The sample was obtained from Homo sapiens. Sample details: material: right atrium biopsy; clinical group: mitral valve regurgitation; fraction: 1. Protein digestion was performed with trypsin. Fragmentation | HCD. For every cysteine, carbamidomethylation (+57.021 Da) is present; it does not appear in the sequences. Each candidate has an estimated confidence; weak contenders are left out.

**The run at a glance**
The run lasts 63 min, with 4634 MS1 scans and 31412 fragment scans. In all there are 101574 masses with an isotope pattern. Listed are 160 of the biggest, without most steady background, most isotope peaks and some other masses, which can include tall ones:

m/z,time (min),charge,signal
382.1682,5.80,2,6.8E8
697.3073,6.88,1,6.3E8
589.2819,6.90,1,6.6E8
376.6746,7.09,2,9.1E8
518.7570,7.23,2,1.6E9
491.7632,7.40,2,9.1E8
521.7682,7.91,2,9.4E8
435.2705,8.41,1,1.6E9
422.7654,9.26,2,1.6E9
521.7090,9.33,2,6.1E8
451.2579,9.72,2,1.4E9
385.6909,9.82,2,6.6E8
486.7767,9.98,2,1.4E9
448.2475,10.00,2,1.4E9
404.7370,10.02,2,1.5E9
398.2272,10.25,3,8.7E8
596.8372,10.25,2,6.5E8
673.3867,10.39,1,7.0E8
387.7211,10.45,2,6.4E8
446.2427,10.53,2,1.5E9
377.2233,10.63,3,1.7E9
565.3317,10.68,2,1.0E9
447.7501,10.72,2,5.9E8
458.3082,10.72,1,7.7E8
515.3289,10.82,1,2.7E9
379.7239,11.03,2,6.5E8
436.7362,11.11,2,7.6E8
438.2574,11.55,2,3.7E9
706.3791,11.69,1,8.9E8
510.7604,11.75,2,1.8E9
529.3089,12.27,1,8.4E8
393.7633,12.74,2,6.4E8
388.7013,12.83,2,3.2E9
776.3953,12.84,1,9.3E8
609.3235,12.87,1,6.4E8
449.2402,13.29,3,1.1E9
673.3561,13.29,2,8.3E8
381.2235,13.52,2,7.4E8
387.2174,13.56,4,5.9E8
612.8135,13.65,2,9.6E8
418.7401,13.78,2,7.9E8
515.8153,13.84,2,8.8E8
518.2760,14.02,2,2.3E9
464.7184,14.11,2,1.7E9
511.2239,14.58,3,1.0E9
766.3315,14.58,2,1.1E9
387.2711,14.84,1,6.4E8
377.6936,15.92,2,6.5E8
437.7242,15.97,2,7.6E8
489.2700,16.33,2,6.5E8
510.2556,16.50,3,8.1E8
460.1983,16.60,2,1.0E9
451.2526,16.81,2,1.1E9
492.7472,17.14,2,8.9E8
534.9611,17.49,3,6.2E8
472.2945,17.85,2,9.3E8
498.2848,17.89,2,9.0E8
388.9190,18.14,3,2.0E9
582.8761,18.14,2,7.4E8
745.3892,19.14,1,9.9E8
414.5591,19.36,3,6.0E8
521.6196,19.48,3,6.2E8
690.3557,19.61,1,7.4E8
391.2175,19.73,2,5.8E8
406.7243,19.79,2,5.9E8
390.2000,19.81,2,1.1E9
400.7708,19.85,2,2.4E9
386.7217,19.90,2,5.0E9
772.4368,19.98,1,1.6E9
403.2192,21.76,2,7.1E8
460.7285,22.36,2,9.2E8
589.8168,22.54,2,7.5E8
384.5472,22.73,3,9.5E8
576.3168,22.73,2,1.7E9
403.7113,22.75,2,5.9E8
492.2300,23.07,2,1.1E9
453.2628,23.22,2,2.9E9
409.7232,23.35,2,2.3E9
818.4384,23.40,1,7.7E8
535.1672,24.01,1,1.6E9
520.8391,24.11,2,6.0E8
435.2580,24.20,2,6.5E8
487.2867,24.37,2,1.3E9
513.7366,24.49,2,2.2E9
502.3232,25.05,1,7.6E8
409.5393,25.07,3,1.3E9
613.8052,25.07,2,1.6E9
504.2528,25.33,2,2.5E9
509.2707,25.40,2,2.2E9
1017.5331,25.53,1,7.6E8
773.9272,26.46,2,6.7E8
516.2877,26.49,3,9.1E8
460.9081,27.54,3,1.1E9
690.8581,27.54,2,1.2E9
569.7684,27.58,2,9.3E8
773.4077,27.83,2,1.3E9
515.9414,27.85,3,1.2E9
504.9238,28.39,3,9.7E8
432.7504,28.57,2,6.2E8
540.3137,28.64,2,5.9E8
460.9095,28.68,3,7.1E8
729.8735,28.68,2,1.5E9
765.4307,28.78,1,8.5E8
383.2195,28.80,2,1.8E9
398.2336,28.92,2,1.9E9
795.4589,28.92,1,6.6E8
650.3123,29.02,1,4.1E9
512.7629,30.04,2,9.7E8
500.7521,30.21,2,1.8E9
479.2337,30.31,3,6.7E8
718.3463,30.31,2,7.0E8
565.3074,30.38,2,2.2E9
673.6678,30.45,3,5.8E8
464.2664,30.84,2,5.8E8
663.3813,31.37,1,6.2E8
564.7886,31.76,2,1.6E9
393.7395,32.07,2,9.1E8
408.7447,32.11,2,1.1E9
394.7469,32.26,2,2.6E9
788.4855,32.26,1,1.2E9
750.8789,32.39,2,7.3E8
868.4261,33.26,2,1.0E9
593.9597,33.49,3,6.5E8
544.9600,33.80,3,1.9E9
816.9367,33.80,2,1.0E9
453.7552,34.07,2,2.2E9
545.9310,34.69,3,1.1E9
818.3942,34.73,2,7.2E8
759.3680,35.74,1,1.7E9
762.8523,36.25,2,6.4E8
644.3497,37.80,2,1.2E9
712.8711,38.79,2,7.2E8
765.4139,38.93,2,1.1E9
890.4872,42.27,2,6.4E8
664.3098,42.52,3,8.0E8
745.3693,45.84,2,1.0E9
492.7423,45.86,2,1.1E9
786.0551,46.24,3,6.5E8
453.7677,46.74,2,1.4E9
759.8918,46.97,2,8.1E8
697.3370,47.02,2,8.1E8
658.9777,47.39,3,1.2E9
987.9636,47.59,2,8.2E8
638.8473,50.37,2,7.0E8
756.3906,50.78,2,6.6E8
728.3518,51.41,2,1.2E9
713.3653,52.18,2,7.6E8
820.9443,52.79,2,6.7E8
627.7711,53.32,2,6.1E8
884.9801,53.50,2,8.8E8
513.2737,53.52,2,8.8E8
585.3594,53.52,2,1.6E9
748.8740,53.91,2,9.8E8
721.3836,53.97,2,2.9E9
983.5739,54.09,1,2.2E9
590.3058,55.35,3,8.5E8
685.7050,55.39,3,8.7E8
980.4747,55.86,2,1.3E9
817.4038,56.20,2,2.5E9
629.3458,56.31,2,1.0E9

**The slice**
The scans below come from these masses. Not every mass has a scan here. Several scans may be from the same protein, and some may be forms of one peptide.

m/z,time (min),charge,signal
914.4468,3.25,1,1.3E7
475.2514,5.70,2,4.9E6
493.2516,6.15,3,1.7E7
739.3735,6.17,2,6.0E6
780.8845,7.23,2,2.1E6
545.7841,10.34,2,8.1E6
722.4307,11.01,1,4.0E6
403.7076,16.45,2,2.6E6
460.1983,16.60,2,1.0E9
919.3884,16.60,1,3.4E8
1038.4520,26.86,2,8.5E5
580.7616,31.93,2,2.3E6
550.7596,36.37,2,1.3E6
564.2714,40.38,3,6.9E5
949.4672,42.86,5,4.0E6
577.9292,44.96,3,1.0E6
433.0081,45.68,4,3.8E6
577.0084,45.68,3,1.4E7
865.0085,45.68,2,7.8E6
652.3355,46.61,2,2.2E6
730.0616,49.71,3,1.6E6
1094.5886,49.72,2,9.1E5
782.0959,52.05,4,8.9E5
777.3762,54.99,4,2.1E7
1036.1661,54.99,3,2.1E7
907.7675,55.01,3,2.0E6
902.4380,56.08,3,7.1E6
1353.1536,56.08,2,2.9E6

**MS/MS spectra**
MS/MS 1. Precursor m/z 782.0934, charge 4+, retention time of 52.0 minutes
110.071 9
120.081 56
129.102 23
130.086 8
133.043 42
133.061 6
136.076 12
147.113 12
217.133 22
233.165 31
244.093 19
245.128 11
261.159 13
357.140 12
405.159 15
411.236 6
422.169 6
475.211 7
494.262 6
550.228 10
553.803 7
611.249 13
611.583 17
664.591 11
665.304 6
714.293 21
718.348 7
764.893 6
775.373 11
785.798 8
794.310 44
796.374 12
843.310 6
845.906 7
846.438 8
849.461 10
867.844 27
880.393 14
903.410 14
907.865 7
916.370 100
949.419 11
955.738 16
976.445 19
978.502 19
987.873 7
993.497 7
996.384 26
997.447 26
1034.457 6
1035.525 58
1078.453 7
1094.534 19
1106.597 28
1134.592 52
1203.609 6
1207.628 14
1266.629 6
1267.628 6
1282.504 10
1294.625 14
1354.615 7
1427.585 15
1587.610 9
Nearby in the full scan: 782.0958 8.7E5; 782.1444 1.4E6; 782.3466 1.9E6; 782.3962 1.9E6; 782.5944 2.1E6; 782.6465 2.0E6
Peptide call: FLADRFVEGVCPFCGYEEARGDQCDK - almost certain
Ion assignments: 147.113 [y1], 422.169 [y3], 550.228 [y4], 949.419 [y8], 475.211 [y8(2+)], 1078.453 [y9], 1427.585 [y12], 714.293 [y12(2+)], 1587.610 [y13], 794.310 [y13(2+)], 867.844 [y14(2+)], 916.370 [y15(2+)], 611.249 [y15(3+)], 996.384 [y16(2+)], 664.591 [y16(3+)], 955.738 [y24(3+)], 261.159 [b2], 849.461 [b7], 978.502 [b8], 1035.525 [b9], 1134.592 [b10], 1294.625 [b11], 129.102 [y1-H2O], 130.086 [y1-NH3], 785.798 [y13-NH3(2+)], 907.865 [y15-NH3(2+)], 987.873 [y16-NH3(2+)], 233.165 [a2], 1106.597 [a10], 1266.629 [a11], 217.133 [PF-CO internal], 244.093 [DQ internal], 245.128 [PF internal], 405.159 [CPF internal], 120.081 [imm. F], 133.043 [imm. C(cam)], 136.076 [imm. Y], 611.583 [y15(3+) M+1], 1267.628 [a11 M+1]

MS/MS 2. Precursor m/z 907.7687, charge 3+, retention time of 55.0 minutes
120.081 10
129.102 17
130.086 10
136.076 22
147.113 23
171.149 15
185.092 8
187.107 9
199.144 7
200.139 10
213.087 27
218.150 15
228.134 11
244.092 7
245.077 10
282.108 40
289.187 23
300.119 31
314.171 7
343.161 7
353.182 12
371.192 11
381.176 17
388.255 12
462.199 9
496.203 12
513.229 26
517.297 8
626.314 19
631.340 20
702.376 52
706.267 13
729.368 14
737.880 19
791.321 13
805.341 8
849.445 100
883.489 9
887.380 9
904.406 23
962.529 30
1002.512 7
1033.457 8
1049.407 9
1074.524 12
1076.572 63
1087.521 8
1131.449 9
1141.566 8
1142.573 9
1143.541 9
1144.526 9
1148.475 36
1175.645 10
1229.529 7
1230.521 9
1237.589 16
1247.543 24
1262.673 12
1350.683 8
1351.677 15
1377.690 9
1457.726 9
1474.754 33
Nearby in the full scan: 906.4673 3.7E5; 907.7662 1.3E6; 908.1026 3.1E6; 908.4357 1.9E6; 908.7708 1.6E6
Peptide call: VVDESM(+15.99)NLEDVPDSVNLFANEVAAK - almost certain
Ion assignments: 147.113 [y1], 218.150 [y2], 289.187 [y3], 388.255 [y4], 517.297 [y5], 631.340 [y6], 702.376 [y7], 849.445 [y8], 962.529 [y9], 1076.572 [y10], 1175.645 [y11], 1262.673 [y12], 1377.690 [y13], 1474.754 [y14], 737.880 [y14(2+)], 199.144 [b2], 314.171 [b3], 791.321 [b7], 904.406 [b8], 1033.457 [b9], 1148.475 [b10], 1247.543 [b11], 129.102 [y1-H2O], 130.086 [y1-NH3], 200.139 [y2-H2O], 1457.726 [y14-NH3], 729.368 [y14-NH3(2+)], 1087.521 [y20-H2O(2+)], 887.380 [b8-NH3], 1131.449 [b10-NH3], 1229.529 [b11-H2O], 1230.521 [b11-NH3], 171.149 [a2], 185.092 [PD-CO internal], 187.107 [SV internal], 213.087 [PD internal], 228.134 [NL internal], 244.092 [NE internal], 245.077 [DE internal], 282.108 [PDS-H2O internal], 300.119 [PDS internal], 343.161 [NEV internal], 371.192 [EVAA internal], 462.199 [SM(+15.99)NL internal], 513.229 [PDSVN internal], 626.314 [PDSVNL internal], 120.081 [imm. F]

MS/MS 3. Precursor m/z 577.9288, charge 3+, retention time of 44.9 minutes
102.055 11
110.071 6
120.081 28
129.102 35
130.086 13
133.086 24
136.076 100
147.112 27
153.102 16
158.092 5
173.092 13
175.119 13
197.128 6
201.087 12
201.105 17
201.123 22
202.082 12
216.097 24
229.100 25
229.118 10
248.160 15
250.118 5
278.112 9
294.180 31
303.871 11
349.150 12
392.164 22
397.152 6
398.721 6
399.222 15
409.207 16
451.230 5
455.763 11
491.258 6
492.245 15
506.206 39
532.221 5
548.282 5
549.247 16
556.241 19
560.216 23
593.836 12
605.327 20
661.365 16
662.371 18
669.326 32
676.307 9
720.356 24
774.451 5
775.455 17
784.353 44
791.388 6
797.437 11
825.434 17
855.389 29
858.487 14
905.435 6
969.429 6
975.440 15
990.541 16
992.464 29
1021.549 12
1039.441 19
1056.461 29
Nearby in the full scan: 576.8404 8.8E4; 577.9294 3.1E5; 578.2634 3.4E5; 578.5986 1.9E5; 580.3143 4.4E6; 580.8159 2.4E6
Peptide call: PMYNAVSNADLM(+15.99)DFK - almost certain
Ion assignments: 147.112 [y1], 294.180 [y2], 409.207 [y3], 556.241 [y4], 669.326 [y5], 784.353 [y6], 855.389 [y7], 969.429 [y8], 1056.461 [y9], 229.100 [b2], 392.164 [b3], 506.206 [b4], 676.307 [b6], 129.102 [y1-H2O], 130.086 [y1-NH3], 492.245 [y4-CH4SO], 605.327 [y5-CH4SO], 720.356 [y6-CH4SO], 791.388 [y7-CH4SO], 905.435 [y8-CH4SO], 992.464 [y9-CH4SO], 1039.441 [y9-NH3], 560.216 [b5-NH3], 201.105 [a2], 201.123 [DL-CO internal], 202.082 [SN internal], 229.118 [DL internal], 250.118 [YN-CO internal], 278.112 [YN internal], 349.150 [YNA internal], 120.081 [imm. F], 136.076 [imm. Y]

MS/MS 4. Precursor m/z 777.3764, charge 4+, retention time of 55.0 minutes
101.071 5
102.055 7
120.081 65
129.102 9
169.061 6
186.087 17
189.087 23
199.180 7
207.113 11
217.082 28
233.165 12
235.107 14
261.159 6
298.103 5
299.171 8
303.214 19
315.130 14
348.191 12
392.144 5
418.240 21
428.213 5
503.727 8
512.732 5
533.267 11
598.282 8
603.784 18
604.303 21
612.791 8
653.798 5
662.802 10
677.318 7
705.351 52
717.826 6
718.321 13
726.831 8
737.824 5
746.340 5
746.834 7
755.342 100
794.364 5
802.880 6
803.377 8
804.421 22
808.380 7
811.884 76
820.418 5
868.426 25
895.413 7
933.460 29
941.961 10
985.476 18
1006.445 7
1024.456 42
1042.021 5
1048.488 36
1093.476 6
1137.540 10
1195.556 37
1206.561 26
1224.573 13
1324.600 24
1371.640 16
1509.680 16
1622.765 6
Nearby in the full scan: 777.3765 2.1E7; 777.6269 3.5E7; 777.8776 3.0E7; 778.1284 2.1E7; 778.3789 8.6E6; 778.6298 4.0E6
Peptide call: SESTFKNTEISFILGQEFDEVTADDRK - almost certain
Ion assignments: 303.214 [y2], 418.240 [y3], 533.267 [y4], 604.303 [y5], 705.351 [y6], 804.421 [y7], 933.460 [y8], 1048.488 [y9], 1195.556 [y10], 598.282 [y10(2+)], 1324.600 [y11], 662.802 [y11(2+)], 726.831 [y12(2+)], 1509.680 [y13], 755.342 [y13(2+)], 1622.765 [y14], 811.884 [y14(2+)], 868.426 [y15(2+)], 941.961 [y16(2+)], 985.476 [y17(2+)], 1042.021 [y18(2+)], 217.082 [b2], 794.364 [b7], 895.413 [b8], 1024.456 [b9], 512.732 [b9(2+)], 1137.540 [b10], 1224.573 [b11], 612.791 [b11(2+)], 1371.640 [b12], 129.102 [y1-H2O], 653.798 [y11-H2O(2+)], 717.826 [y12-H2O(2+)], 718.321 [y12-NH3(2+)], 746.340 [y13-H2O(2+)], 746.834 [y13-NH3(2+)], 802.880 [y14-H2O(2+)], 803.377 [y14-NH3(2+)], 1006.445 [b9-H2O], 503.727 [b9-H2O(2+)], 1206.561 [b11-H2O], 603.784 [b11-H2O(2+)], 677.318 [b12-H2O(2+)], 189.087 [a2], 186.087 [GQ internal], 207.113 [SF-CO internal], 233.165 [FI-CO internal], 235.107 [SF internal], 261.159 [FI internal], 299.171 [LGQ internal], 315.130 [GQE internal], 348.191 [ISF internal], 392.144 [EFD internal], 428.213 [LGQE internal], 101.071 [imm. Q], 102.055 [imm. E], 120.081 [imm. F]

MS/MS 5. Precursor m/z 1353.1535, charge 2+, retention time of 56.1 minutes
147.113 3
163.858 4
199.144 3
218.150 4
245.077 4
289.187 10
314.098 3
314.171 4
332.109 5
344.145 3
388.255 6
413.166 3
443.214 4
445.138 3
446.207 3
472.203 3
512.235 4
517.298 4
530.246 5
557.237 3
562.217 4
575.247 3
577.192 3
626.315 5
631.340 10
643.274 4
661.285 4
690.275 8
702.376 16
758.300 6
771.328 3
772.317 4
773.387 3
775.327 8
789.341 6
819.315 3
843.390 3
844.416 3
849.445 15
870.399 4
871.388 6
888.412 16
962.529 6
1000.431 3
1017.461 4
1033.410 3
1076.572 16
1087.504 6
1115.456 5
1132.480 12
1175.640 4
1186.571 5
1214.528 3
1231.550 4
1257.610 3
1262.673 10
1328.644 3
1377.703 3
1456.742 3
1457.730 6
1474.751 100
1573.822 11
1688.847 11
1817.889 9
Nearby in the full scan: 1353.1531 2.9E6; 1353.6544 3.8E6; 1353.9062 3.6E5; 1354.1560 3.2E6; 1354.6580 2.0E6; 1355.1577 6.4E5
Relative to scan 2, the neutral mass is about 15.99 Da lighter. Recurring here: that scan's y7, y8, y9, y10, y11, y12, y13 and y14. Shifted by that mass: that scan's b7 to 775.327, b8 to 888.412, b9 to 1017.461, b10 to 1132.480, b11 to 1231.550.
Peptide call: VVDESMNLEDVPDSVNLFANEVAAK - almost certain
Ion assignments: 147.113 [y1], 218.150 [y2], 289.187 [y3], 388.255 [y4], 517.298 [y5], 631.340 [y6], 702.376 [y7], 849.445 [y8], 962.529 [y9], 1076.572 [y10], 1175.640 [y11], 1262.673 [y12], 1377.703 [y13], 1474.751 [y14], 1573.822 [y15], 1688.847 [y16], 1817.889 [y17], 199.144 [b2], 314.171 [b3], 443.214 [b4], 530.246 [b5], 661.285 [b6], 775.327 [b7], 888.412 [b8], 1017.461 [b9], 1132.480 [b10], 1231.550 [b11], 1456.742 [y14-H2O], 1457.730 [y14-NH3], 512.235 [b5-H2O], 643.274 [b6-H2O], 758.300 [b7-NH3], 870.399 [b8-H2O], 871.388 [b8-NH3], 1000.431 [b9-NH3], 1115.456 [b10-NH3], 1214.528 [b11-NH3], 245.077 [DE internal], 314.098 [DES-H2O internal], 332.109 [DES internal], 344.145 [VDE internal], 446.207 [SMNL internal], 472.203 [NLED internal], 626.315 [PDSVNL internal]

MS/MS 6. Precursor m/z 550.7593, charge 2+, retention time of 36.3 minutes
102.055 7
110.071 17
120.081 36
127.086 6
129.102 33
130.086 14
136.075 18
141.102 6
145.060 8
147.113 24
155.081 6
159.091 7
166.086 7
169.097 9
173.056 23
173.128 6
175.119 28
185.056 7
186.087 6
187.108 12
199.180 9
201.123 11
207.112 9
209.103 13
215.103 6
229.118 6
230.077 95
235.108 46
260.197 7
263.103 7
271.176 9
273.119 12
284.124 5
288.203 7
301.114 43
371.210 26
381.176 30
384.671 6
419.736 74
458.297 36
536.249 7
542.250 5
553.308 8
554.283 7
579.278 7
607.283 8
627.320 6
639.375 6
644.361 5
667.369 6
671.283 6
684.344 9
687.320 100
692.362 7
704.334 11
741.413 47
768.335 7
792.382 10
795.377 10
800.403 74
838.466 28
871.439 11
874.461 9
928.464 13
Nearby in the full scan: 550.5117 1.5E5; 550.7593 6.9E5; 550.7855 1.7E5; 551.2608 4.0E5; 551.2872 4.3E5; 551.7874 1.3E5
Peptide call: DGGALGRGPWD - almost certain
Ion assignments: 687.320 [y6], 800.403 [y7], 871.439 [y8], 928.464 [y9], 173.056 [b2], 230.077 [b3], 301.114 [b4], 627.320 [b7], 684.344 [b8], 145.060 [a2], 273.119 [a4], 542.250 [parent-NH3(2+)], 186.087 [GGA internal], 159.091 [imm. W]

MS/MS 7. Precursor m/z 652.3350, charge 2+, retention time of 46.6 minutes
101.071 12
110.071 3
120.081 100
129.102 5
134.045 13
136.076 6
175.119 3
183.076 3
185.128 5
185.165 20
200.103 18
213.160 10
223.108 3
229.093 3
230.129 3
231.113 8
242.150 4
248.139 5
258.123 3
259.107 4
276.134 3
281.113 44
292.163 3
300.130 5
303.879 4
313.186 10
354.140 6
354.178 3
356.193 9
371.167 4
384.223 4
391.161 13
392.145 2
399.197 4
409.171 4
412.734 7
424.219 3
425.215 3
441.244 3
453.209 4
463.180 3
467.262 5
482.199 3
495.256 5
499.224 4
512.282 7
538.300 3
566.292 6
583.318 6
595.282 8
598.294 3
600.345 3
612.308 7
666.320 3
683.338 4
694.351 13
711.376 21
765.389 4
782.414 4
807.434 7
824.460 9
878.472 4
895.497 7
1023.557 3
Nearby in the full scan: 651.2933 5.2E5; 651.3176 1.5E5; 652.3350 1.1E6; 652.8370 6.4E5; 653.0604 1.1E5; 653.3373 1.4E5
Peptide call: IVGGNAAQLAQFD - almost certain
Ion assignments: 134.045 [y1], 281.113 [y2], 409.171 [y3], 213.160 [b2], 441.244 [b5], 512.282 [b6], 583.318 [b7], 711.376 [b8], 824.460 [b9], 895.497 [b10], 1023.557 [b11], 391.161 [y3-H2O], 392.145 [y3-NH3], 463.180 [y4-NH3], 424.219 [b5-NH3], 495.256 [b6-NH3], 566.292 [b7-NH3], 694.351 [b8-NH3], 807.434 [b9-NH3], 878.472 [b10-NH3], 185.165 [a2], 185.128 [LA internal], 200.103 [AQ internal], 229.093 [GGN internal], 242.150 [QL internal], 248.139 [QF-CO internal], 276.134 [QF internal], 300.130 [GGNA internal], 313.186 [AQL internal], 384.223 [AAQL internal], 101.071 [imm. Q], 120.081 [imm. F]

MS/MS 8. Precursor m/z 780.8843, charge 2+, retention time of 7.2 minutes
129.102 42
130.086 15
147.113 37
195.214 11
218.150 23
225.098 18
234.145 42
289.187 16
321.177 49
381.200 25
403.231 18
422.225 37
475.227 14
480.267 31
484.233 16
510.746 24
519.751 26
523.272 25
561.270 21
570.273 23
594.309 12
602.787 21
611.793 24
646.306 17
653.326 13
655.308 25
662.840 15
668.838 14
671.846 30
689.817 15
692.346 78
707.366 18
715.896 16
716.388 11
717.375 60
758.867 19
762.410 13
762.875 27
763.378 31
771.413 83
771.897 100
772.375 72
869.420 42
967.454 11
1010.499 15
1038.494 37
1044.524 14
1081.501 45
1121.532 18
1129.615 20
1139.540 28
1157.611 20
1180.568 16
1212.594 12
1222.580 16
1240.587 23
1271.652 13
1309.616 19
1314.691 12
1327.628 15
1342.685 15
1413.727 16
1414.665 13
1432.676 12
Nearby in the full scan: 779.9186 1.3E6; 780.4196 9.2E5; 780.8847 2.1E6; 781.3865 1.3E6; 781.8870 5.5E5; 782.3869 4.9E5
Peptide call: SHRVPDSSTATTSSK - almost certain
Ion assignments: 147.113 [y1], 234.145 [y2], 321.177 [y3], 422.225 [y4], 523.272 [y5], 594.309 [y6], 869.420 [y9], 1081.501 [y11], 1180.568 [y12], 668.838 [y13(2+)], 225.098 [b2], 381.200 [b3], 480.267 [b4], 692.346 [b6], 967.454 [b9], 484.233 [b9(2+)], 1038.494 [b10], 519.751 [b10(2+)], 1139.540 [b11], 570.273 [b11(2+)], 1240.587 [b12], 1327.628 [b13], 1414.665 [b14], 129.102 [y1-H2O], 130.086 [y1-NH3], 475.227 [b9-H2O(2+)], 510.746 [b10-H2O(2+)], 1121.532 [b11-H2O], 561.270 [b11-H2O(2+)], 1222.580 [b12-H2O], 611.793 [b12-H2O(2+)], 1309.616 [b13-H2O], 655.308 [b13-H2O(2+)], 1010.499 [a10], 1212.594 [a12], 772.375 [parent-NH3(2+)]

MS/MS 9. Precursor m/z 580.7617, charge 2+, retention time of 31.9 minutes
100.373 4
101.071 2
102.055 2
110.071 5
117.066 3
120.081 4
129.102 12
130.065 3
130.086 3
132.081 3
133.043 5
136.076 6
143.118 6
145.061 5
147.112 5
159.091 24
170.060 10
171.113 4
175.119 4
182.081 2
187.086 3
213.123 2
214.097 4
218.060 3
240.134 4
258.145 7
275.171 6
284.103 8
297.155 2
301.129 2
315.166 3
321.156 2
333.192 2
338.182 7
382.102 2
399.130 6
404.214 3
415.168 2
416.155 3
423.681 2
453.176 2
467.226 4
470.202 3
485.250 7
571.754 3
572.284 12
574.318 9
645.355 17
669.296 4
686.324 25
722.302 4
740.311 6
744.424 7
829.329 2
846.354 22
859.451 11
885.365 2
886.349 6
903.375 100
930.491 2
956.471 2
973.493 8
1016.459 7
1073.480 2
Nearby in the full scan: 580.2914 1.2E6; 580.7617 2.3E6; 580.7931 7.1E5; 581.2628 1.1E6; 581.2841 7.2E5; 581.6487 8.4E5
Peptide call: SGLGCNSFRY - almost certain
Ion assignments: 182.081 [y1], 338.182 [y2], 485.250 [y3], 572.284 [y4], 686.324 [y5], 846.354 [y6], 423.681 [y6(2+)], 903.375 [y7], 1016.459 [y8], 1073.480 [y9], 145.061 [b2], 258.145 [b3], 315.166 [b4], 321.156 [y2-NH3], 669.296 [y5-NH3], 829.329 [y6-NH3], 415.168 [y6-NH3(2+)], 885.365 [y7-H2O], 886.349 [y7-NH3], 240.134 [b3-H2O], 297.155 [b4-H2O], 117.066 [a2], 571.754 [parent-H2O(2+)], 143.118 [GL-CO internal], 171.113 [GL internal], 218.060 [GC internal], 120.081 [imm. F], 133.043 [imm. C(cam)], 136.076 [imm. Y]

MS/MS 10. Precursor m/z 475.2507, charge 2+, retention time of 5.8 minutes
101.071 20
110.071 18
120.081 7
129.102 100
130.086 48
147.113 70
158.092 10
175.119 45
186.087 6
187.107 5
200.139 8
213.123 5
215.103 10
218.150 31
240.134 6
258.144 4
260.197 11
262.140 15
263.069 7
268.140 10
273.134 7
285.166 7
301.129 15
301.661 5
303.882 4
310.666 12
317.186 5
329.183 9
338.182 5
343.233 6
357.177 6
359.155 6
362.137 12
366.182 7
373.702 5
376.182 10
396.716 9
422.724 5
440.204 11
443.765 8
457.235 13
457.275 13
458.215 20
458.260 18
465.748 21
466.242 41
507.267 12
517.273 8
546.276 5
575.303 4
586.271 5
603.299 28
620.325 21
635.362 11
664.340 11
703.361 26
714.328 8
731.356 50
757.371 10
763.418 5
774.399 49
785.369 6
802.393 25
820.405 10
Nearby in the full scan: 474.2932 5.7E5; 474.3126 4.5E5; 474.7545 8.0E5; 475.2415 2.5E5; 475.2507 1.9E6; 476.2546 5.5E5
Peptide call: QRFGGGQAK selected as M+1 - highly likely
Ion assignments: 147.113 [y1], 218.150 [y2], 517.273 [y6], 664.340 [y7], 285.166 [b2], 546.276 [b5], 603.299 [b6], 731.356 [b7], 366.182 [b7(2+)], 802.393 [b8], 129.102 [y1-H2O], 130.086 [y1-NH3], 200.139 [y2-H2O], 329.183 [y3-NH3], 268.140 [b2-NH3], 586.271 [b6-NH3], 714.328 [b7-NH3], 357.177 [b7-H2O(2+)], 785.369 [b8-NH3], 101.071 [a1], 575.303 [a6], 703.361 [a7], 774.399 [a8], 465.748 [parent-H2O(2+)], 466.242 [parent-NH3(2+)], 158.092 [GQ-CO internal], 186.087 [GQ internal], 120.081 [imm. F]

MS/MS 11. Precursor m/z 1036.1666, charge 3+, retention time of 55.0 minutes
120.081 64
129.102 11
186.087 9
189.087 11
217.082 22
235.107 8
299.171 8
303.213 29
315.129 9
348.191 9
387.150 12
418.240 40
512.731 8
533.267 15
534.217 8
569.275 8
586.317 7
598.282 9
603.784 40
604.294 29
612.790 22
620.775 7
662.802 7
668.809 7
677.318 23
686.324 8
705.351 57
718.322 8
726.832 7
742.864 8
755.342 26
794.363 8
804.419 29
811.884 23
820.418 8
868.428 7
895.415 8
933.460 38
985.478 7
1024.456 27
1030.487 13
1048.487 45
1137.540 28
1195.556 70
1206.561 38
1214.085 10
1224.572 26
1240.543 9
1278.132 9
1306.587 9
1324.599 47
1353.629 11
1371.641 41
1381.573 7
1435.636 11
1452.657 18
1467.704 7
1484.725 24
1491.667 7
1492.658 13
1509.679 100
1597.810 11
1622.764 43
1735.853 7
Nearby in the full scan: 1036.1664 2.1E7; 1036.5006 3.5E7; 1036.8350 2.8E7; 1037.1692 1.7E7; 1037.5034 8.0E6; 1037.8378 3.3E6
The same neutral mass as scan 4, at another charge and at about the same time. Recurring here: scan 4's y11(2+), y12(2+), y13, y13(2+), y14, y14(2+), y15(2+) and y17(2+).
Peptide call: SESTFKNTEISFILGQEFDEVTADDRK - almost certain
Ion assignments: 303.213 [y2], 418.240 [y3], 533.267 [y4], 705.351 [y6], 804.419 [y7], 933.460 [y8], 1048.487 [y9], 1195.556 [y10], 598.282 [y10(2+)], 1324.599 [y11], 662.802 [y11(2+)], 1452.657 [y12], 726.832 [y12(2+)], 1509.679 [y13], 755.342 [y13(2+)], 1622.764 [y14], 811.884 [y14(2+)], 1735.853 [y15], 868.428 [y15(2+)], 985.478 [y17(2+)], 1214.085 [y21(2+)], 1278.132 [y22(2+)], 217.082 [b2], 794.363 [b7], 895.415 [b8], 1024.456 [b9], 512.731 [b9(2+)], 1137.540 [b10], 569.275 [b10(2+)], 1224.572 [b11], 612.790 [b11(2+)], 1371.641 [b12], 686.324 [b12(2+)], 1484.725 [b13], 742.864 [b13(2+)], 1597.810 [b14], 129.102 [y1-H2O], 1306.587 [y11-H2O], 1435.636 [y12-NH3], 718.322 [y12-NH3(2+)], 1491.667 [y13-H2O], 1492.658 [y13-NH3], 387.150 [b4-H2O], 534.217 [b5-H2O], 1206.561 [b11-H2O], 603.784 [b11-H2O(2+)], 1353.629 [b12-H2O], 677.318 [b12-H2O(2+)], 1467.704 [b13-NH3], 189.087 [a2], 1030.487 [parent-NH3(3+)], 186.087 [GQ internal], 235.107 [SF internal], 299.171 [LGQ internal], 315.129 [GQE internal], 348.191 [ISF internal], 120.081 [imm. F]

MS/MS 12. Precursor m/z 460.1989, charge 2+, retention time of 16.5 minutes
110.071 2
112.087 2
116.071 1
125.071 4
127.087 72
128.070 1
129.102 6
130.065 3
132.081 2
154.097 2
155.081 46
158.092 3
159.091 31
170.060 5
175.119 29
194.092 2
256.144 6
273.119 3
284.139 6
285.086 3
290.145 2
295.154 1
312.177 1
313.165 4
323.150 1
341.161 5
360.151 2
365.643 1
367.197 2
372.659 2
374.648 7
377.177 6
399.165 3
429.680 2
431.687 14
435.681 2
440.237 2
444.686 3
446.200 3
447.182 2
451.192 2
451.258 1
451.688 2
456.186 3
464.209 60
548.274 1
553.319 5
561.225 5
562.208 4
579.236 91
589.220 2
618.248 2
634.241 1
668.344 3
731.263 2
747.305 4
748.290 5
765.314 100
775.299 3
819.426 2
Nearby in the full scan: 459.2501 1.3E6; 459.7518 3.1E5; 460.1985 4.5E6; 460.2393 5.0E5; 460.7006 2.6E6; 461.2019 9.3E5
Peptide call: GPWDSSDR - almost certain
Ion assignments: 175.119 [y1], 290.145 [y2], 377.177 [y3], 464.209 [y4], 579.236 [y5], 765.314 [y6], 431.687 [y7(2+)], 155.081 [b2], 341.161 [b3], 456.186 [b4], 158.092 [y1-NH3], 273.119 [y2-NH3], 360.151 [y3-NH3], 446.200 [y4-H2O], 447.182 [y4-NH3], 561.225 [y5-H2O], 562.208 [y5-NH3], 747.305 [y6-H2O], 748.290 [y6-NH3], 374.648 [y6-NH3(2+)], 323.150 [b3-H2O], 127.087 [a2], 313.165 [a3], 451.192 [parent-H2O(2+)], 451.688 [parent-NH3(2+)], 256.144 [PW-CO internal], 284.139 [PW internal], 399.165 [PWD internal], 112.087 [imm. R-NH3], 159.091 [imm. W]

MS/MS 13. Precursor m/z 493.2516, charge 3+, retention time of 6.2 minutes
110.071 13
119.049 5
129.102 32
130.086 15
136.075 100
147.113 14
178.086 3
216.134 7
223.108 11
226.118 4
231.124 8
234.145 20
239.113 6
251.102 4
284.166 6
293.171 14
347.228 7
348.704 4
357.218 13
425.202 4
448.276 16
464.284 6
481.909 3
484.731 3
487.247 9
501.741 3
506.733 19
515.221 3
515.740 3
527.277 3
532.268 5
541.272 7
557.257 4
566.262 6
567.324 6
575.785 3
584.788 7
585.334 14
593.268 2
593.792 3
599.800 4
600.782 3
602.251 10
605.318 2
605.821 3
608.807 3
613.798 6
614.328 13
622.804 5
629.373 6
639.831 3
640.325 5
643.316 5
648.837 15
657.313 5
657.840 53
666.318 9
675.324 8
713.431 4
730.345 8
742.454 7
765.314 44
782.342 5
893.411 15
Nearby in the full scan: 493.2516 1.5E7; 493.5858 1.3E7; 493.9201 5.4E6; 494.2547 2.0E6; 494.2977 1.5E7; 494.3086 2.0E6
Peptide call: YSGREGDKHTLSK - almost certain
Ion assignments: 147.113 [y1], 234.145 [y2], 347.228 [y3], 448.276 [y4], 585.334 [y5], 293.171 [y5(2+)], 713.431 [y6], 357.218 [y6(2+)], 614.328 [y11(2+)], 657.840 [y12(2+)], 251.102 [b2], 593.268 [b5], 765.314 [b7], 893.411 [b8], 515.740 [b9(2+)], 566.262 [b10(2+)], 622.804 [b11(2+)], 666.318 [b12(2+)], 129.102 [y1-H2O], 130.086 [y1-NH3], 216.134 [y2-H2O], 567.324 [y5-H2O], 284.166 [y5-H2O(2+)], 348.704 [y6-NH3(2+)], 605.318 [y11-H2O(2+)], 648.837 [y12-H2O(2+)], 506.733 [b9-H2O(2+)], 557.257 [b10-H2O(2+)], 613.798 [b11-H2O(2+)], 657.313 [b12-H2O(2+)], 223.108 [a2], 487.247 [parent-H2O(3+)], 239.113 [HT internal], 110.071 [imm. H], 136.075 [imm. Y], 605.821 [y11-H2O(2+) M+1]

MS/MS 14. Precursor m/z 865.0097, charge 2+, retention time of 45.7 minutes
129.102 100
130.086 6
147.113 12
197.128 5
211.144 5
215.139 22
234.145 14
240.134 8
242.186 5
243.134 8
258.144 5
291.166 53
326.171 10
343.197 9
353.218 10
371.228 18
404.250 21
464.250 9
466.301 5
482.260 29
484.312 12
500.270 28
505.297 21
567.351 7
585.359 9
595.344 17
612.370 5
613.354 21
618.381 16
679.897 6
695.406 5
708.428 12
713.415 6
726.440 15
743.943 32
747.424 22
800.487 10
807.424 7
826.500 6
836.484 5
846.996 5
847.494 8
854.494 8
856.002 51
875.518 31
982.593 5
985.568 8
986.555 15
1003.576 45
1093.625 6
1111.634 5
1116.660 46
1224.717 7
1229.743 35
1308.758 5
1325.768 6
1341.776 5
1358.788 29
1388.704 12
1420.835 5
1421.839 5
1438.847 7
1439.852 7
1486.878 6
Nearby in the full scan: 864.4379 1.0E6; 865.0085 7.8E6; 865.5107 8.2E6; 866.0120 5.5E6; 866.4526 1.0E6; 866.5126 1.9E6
Peptide call: ELKELIQKELTIGSK - almost certain
Ion assignments: 147.113 [y1], 234.145 [y2], 291.166 [y3], 404.250 [y4], 505.297 [y5], 618.381 [y6], 747.424 [y7], 875.518 [y8], 1003.576 [y9], 1116.660 [y10], 1229.743 [y11], 1358.788 [y12], 679.897 [y12(2+)], 1486.878 [y13], 743.943 [y13(2+)], 800.487 [y14(2+)], 243.134 [b2], 371.228 [b3], 500.270 [b4], 613.354 [b5], 726.440 [b6], 854.494 [b7], 982.593 [b8], 1111.634 [b9], 1224.717 [b10], 1325.768 [b11], 1438.847 [b12], 129.102 [y1-H2O], 130.086 [y1-NH3], 985.568 [y9-H2O], 986.555 [y9-NH3], 353.218 [b3-H2O], 482.260 [b4-H2O], 595.344 [b5-H2O], 708.428 [b6-H2O], 836.484 [b7-H2O], 1093.625 [b9-H2O], 1420.835 [b12-H2O], 215.139 [a2], 585.359 [a5], 826.500 [a7], 856.002 [parent-H2O(2+)], 240.134 [KE-H2O internal], 242.186 [LK internal], 258.144 [KE internal], 484.312 [LKEL internal], 1421.839 [b12-H2O M+1], 1439.852 [b12 M+1]

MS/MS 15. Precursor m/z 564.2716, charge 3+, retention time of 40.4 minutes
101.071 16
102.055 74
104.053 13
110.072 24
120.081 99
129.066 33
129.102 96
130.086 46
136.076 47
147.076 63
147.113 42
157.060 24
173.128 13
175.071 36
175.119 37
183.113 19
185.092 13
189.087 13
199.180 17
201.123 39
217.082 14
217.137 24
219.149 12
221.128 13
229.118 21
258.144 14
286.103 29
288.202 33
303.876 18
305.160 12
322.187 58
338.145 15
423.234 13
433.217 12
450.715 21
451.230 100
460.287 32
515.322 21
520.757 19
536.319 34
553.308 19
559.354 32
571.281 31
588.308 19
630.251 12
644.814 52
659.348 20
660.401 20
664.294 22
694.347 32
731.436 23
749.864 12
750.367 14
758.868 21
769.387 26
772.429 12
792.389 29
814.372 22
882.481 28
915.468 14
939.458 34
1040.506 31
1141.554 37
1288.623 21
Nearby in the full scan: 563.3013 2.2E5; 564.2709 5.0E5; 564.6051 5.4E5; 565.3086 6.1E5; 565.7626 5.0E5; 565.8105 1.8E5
Peptide call: SSEVFTTFKQEMEK - almost certain
Ion assignments: 147.113 [y1], 664.294 [y5], 792.389 [y6], 939.458 [y7], 1040.506 [y8], 520.757 [y8(2+)], 1141.554 [y9], 571.281 [y9(2+)], 1288.623 [y10], 644.814 [y10(2+)], 694.347 [y11(2+)], 758.868 [y12(2+)], 175.071 [b2], 129.102 [y1-H2O], 130.086 [y1-NH3], 258.144 [y2-H2O], 749.864 [y12-H2O(2+)], 157.060 [b2-H2O], 286.103 [b3-H2O], 147.076 [a2], 101.071 [imm. Q], 102.055 [imm. E], 104.053 [imm. M], 120.081 [imm. F], 750.367 [y12-H2O(2+) M+1]

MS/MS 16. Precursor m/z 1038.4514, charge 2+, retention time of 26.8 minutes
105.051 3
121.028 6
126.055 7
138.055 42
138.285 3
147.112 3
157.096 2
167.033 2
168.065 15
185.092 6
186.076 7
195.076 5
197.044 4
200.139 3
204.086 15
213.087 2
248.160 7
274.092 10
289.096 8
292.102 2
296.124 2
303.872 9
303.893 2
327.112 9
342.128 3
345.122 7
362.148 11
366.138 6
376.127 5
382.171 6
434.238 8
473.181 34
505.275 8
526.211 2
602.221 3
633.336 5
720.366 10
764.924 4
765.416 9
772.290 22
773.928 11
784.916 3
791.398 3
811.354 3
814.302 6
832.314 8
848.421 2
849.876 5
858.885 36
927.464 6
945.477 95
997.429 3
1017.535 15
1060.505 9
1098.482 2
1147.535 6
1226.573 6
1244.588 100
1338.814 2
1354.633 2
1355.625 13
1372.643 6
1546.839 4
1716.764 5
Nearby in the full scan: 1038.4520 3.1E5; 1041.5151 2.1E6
Peptide call: ETEPSCQPSDPGASQAWTK - almost certain
Ion assignments: 147.112 [y1], 248.160 [y2], 434.238 [y3], 505.275 [y4], 633.336 [y5], 720.366 [y6], 791.398 [y7], 848.421 [y8], 945.477 [y9], 1060.505 [y10], 1147.535 [y11], 1244.588 [y12], 1372.643 [y13], 1716.764 [y16], 858.885 [y16(2+)], 832.314 [b7], 927.464 [y9-H2O], 1226.573 [y12-H2O], 1354.633 [y13-H2O], 1355.625 [y13-NH3], 849.876 [y16-H2O(2+)], 213.087 [b2-H2O], 342.128 [b3-H2O], 526.211 [b5-H2O], 814.302 [b7-H2O], 157.096 [PS-CO internal], 185.092 [PS internal], 289.096 [CQ internal], 327.112 [PSC-H2O internal], 345.122 [PSC internal], 376.127 [SCQ internal], 473.181 [PSCQ internal]

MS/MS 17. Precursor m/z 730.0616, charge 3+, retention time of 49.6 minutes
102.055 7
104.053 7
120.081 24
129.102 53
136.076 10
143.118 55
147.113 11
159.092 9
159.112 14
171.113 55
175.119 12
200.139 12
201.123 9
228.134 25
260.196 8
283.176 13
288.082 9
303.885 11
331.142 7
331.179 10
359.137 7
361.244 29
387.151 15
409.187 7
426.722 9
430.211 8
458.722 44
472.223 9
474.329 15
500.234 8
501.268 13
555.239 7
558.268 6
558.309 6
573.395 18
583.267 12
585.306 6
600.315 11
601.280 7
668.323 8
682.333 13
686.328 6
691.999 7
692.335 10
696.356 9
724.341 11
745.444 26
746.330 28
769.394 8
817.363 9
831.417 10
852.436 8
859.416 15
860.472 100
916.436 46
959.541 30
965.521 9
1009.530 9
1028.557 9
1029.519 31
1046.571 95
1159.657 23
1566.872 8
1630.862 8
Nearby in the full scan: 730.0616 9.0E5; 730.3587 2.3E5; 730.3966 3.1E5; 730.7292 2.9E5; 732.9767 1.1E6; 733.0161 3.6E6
Peptide call: VAGMAKPNM(+15.99)IISVN(+0.98)GDVITIK - almost certain
Ion assignments: 147.113 [y1], 260.196 [y2], 361.244 [y3], 474.329 [y4], 573.395 [y5], 745.444 [y7], 860.472 [y8], 959.541 [y9], 1046.571 [y10], 1159.657 [y11], 1630.862 [y15], 1009.530 [y19(2+)], 171.113 [b2], 228.134 [b3], 430.211 [b5], 558.309 [b6], 769.394 [b8], 916.436 [b9], 458.722 [b9(2+)], 1029.519 [b10], 129.102 [y1-H2O], 1028.557 [y10-H2O], 1566.872 [y15-CH4SO], 852.436 [b9-CH4SO], 965.521 [b10-CH4SO], 143.118 [a2], 200.139 [a3], 201.123 [IS internal], 288.082 [N(+0.98)GD internal], 331.142 [AGMA internal], 331.179 [MAK internal], 359.137 [PNM(+15.99) internal], 387.151 [VN(+0.98)GD internal], 472.223 [PNM(+15.99)I internal], 585.306 [PNM(+15.99)II internal], 104.053 [imm. M]

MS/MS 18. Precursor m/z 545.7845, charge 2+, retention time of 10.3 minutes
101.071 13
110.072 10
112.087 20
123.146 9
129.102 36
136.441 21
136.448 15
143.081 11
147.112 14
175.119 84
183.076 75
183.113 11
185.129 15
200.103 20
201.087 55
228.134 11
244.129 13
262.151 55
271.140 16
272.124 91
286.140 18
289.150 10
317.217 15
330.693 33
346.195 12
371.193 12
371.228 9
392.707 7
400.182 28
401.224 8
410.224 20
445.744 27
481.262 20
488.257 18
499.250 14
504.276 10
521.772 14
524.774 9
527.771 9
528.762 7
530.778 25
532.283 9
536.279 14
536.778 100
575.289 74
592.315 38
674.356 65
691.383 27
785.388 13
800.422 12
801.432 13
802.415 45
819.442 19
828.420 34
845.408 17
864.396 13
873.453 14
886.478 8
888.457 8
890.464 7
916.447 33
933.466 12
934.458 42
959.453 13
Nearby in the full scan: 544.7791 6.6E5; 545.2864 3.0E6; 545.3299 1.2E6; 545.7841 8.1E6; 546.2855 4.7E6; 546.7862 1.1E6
Peptide call: (+42.01)-SAAQVSSSRR - almost certain
Ion assignments: 175.119 [y1], 592.315 [y5], 691.383 [y6], 346.195 [y6(2+)], 819.442 [y7], 410.224 [y7(2+)], 445.744 [y8(2+)], 481.262 [y9(2+)], 201.087 [b2], 272.124 [b3], 400.182 [b4], 499.250 [b5], 916.447 [b9], 401.224 [y3-NH3], 488.257 [y4-NH3], 575.289 [y5-NH3], 674.356 [y6-NH3], 801.432 [y7-H2O], 802.415 [y7-NH3], 873.453 [y8-NH3], 183.076 [b2-H2O], 244.129 [a3], 888.457 [a9], 536.778 [parent-H2O(2+)], 143.081 [AA internal], 200.103 [AQ internal], 228.134 [QV internal], 271.140 [AAQ internal], 101.071 [imm. Q], 112.087 [imm. R-NH3]

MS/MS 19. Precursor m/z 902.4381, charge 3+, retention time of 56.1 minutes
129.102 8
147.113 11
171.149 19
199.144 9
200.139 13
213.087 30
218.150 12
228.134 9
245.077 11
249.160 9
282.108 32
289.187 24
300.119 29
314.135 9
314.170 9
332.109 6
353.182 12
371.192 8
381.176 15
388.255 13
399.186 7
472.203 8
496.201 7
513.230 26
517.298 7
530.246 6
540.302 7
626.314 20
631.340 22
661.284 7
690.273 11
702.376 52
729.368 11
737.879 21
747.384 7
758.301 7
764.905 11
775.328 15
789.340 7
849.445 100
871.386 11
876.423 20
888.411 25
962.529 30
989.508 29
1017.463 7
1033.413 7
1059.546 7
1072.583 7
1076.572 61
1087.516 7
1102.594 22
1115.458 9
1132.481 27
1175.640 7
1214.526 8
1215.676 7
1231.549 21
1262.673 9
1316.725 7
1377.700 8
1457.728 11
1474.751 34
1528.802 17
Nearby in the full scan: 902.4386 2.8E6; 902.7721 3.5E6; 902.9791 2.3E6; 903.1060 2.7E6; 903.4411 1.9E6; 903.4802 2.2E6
Same neutral mass as scan 5, at another charge and at about the same time. The peaks in common include that scan's y7, y8, y9, y10, y11, y12, y13 and y14.
Peptide call: VVDESMNLEDVPDSVNLFANEVAAK - almost certain
Ion assignments: 147.113 [y1], 218.150 [y2], 289.187 [y3], 388.255 [y4], 517.298 [y5], 631.340 [y6], 702.376 [y7], 849.445 [y8], 962.529 [y9], 1076.572 [y10], 1175.640 [y11], 1262.673 [y12], 1377.700 [y13], 1474.751 [y14], 737.879 [y14(2+)], 199.144 [b2], 314.170 [b3], 530.246 [b5], 661.284 [b6], 775.328 [b7], 888.411 [b8], 1017.463 [b9], 1132.481 [b10], 1231.549 [b11], 129.102 [y1-H2O], 200.139 [y2-H2O], 1059.546 [y10-NH3], 1457.728 [y14-NH3], 729.368 [y14-NH3(2+)], 758.301 [b7-NH3], 871.386 [b8-NH3], 1115.458 [b10-NH3], 1214.526 [b11-NH3], 171.149 [a2], 213.087 [PD internal], 228.134 [NL internal], 245.077 [DE internal], 282.108 [PDS-H2O internal], 300.119 [PDS internal], 332.109 [DES internal], 371.192 [EVAA internal], 399.186 [VPDS internal], 472.203 [NLED internal], 513.230 [PDSVN internal], 626.314 [PDSVNL internal]
Probably co-isolated: YLPDTLLLEECGLLR, charge 2, m/z 902.98; its peaks: 747.384 [y6], 876.423 [y7], 989.508 [y8], 1102.594 [y9], 1215.676 [y10], 1316.725 [y11], 1528.802 [y13]

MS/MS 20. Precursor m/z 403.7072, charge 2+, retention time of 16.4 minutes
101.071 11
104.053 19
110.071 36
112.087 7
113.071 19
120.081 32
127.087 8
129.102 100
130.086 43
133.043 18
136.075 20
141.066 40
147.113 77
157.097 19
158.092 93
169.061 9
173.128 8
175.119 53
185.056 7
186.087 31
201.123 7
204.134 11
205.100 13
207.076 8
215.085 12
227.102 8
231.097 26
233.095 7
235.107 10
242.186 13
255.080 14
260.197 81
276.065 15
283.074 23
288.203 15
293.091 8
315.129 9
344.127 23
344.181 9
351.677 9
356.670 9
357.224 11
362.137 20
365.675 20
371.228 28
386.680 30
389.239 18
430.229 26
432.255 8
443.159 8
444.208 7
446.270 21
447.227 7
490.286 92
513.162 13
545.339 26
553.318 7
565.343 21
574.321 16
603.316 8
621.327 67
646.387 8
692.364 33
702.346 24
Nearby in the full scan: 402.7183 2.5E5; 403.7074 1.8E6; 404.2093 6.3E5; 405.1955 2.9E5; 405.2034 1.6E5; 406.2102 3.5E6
Peptide call: NAMTELK - almost certain
Ion assignments: 147.113 [y1], 260.197 [y2], 389.239 [y3], 490.286 [y4], 621.327 [y5], 692.364 [y6], 186.087 [b2], 129.102 [y1-H2O], 130.086 [y1-NH3], 242.186 [y2-H2O], 371.228 [y3-H2O], 603.316 [y5-H2O], 169.061 [b2-NH3], 158.092 [a2], 344.127 [MTE-H2O internal], 344.181 [TEL internal], 362.137 [MTE internal], 104.053 [imm. M]

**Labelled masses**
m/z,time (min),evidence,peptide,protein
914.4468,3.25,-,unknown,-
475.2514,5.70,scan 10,QRFGGGQAK selected as M+1,MARS1
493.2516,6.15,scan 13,YSGREGDKHTLSK,S100A6
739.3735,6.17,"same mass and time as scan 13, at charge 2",YSGREGDKHTLSK,S100A6
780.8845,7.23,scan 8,SHRVPDSSTATTSSK,SPHKAP
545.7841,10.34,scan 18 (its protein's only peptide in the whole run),(+42.01)-SAAQVSSSRR,IRF2BPL (rests on one peptide)
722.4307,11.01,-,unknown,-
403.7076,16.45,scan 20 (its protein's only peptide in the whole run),NAMTELK,CERT1 (rests on one peptide)
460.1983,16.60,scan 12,GPWDSSDR,NPPA
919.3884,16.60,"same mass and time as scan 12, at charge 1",GPWDSSDR,NPPA
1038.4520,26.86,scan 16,ETEPSCQPSDPGASQAWTK,SPHKAP
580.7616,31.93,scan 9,SGLGCNSFRY,NPPA
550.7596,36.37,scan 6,DGGALGRGPWD,NPPA
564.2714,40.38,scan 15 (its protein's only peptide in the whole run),SSEVFTTFKQEMEK,TXLNA (rests on one peptide)
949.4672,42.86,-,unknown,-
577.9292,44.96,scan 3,PMYNAVSNADLM(+15.99)DFK,NPPA
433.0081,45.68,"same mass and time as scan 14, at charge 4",ELKELIQKELTIGSK,S100A6
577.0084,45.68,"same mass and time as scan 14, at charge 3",ELKELIQKELTIGSK,S100A6
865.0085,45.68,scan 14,ELKELIQKELTIGSK,S100A6
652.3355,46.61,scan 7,IVGGNAAQLAQFD,GPD1
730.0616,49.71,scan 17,VAGMAKPNM(+15.99)IISVN(+0.98)GDVITIK,FABP4
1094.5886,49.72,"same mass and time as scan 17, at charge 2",VAGMAKPNM(+15.99)IISVN(+0.98)GDVITIK,FABP4
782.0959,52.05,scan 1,FLADRFVEGVCPFCGYEEARGDQCDK,MARS1
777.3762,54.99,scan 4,SESTFKNTEISFILGQEFDEVTADDRK,FABP4
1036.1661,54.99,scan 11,SESTFKNTEISFILGQEFDEVTADDRK,FABP4
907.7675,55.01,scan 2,VVDESM(+15.99)NLEDVPDSVNLFANEVAAK,SPHKAP
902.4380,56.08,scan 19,VVDESMNLEDVPDSVNLFANEVAAK,SPHKAP
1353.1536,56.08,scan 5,VVDESMNLEDVPDSVNLFANEVAAK,SPHKAP

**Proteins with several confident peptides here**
- Scans 1 and 10: 2 peptides of Methionine--tRNA ligase, cytoplasmic (MARS1, P56192). These scans cover residues 395-420 and 815-823 of its 900 residues.
- Scans 2, 5, 8, 16 and 19: 3 peptides of A-kinase anchor protein SPHKAP (SPHKAP, Q2M3C7). These scans cover residues 746-764, 817-831 and 1021-1045 of its 1700 residues.
- Scans 3, 6, 9 and 12: 4 peptides of Natriuretic peptides A (NPPA, P01160). These scans cover residues 27-41, 93-107 and 142-151 of its 151 residues.
- Scans 4, 11 and 17: 2 peptides of Fatty acid-binding protein, adipocyte (FABP4, P15090). These scans cover residues 33-80 of its 132 residues.
- Scans 13 and 14: 2 peptides of Protein S100-A6 (S100A6, P06703). These scans cover residues 19-31 and 33-47 of its 90 residues.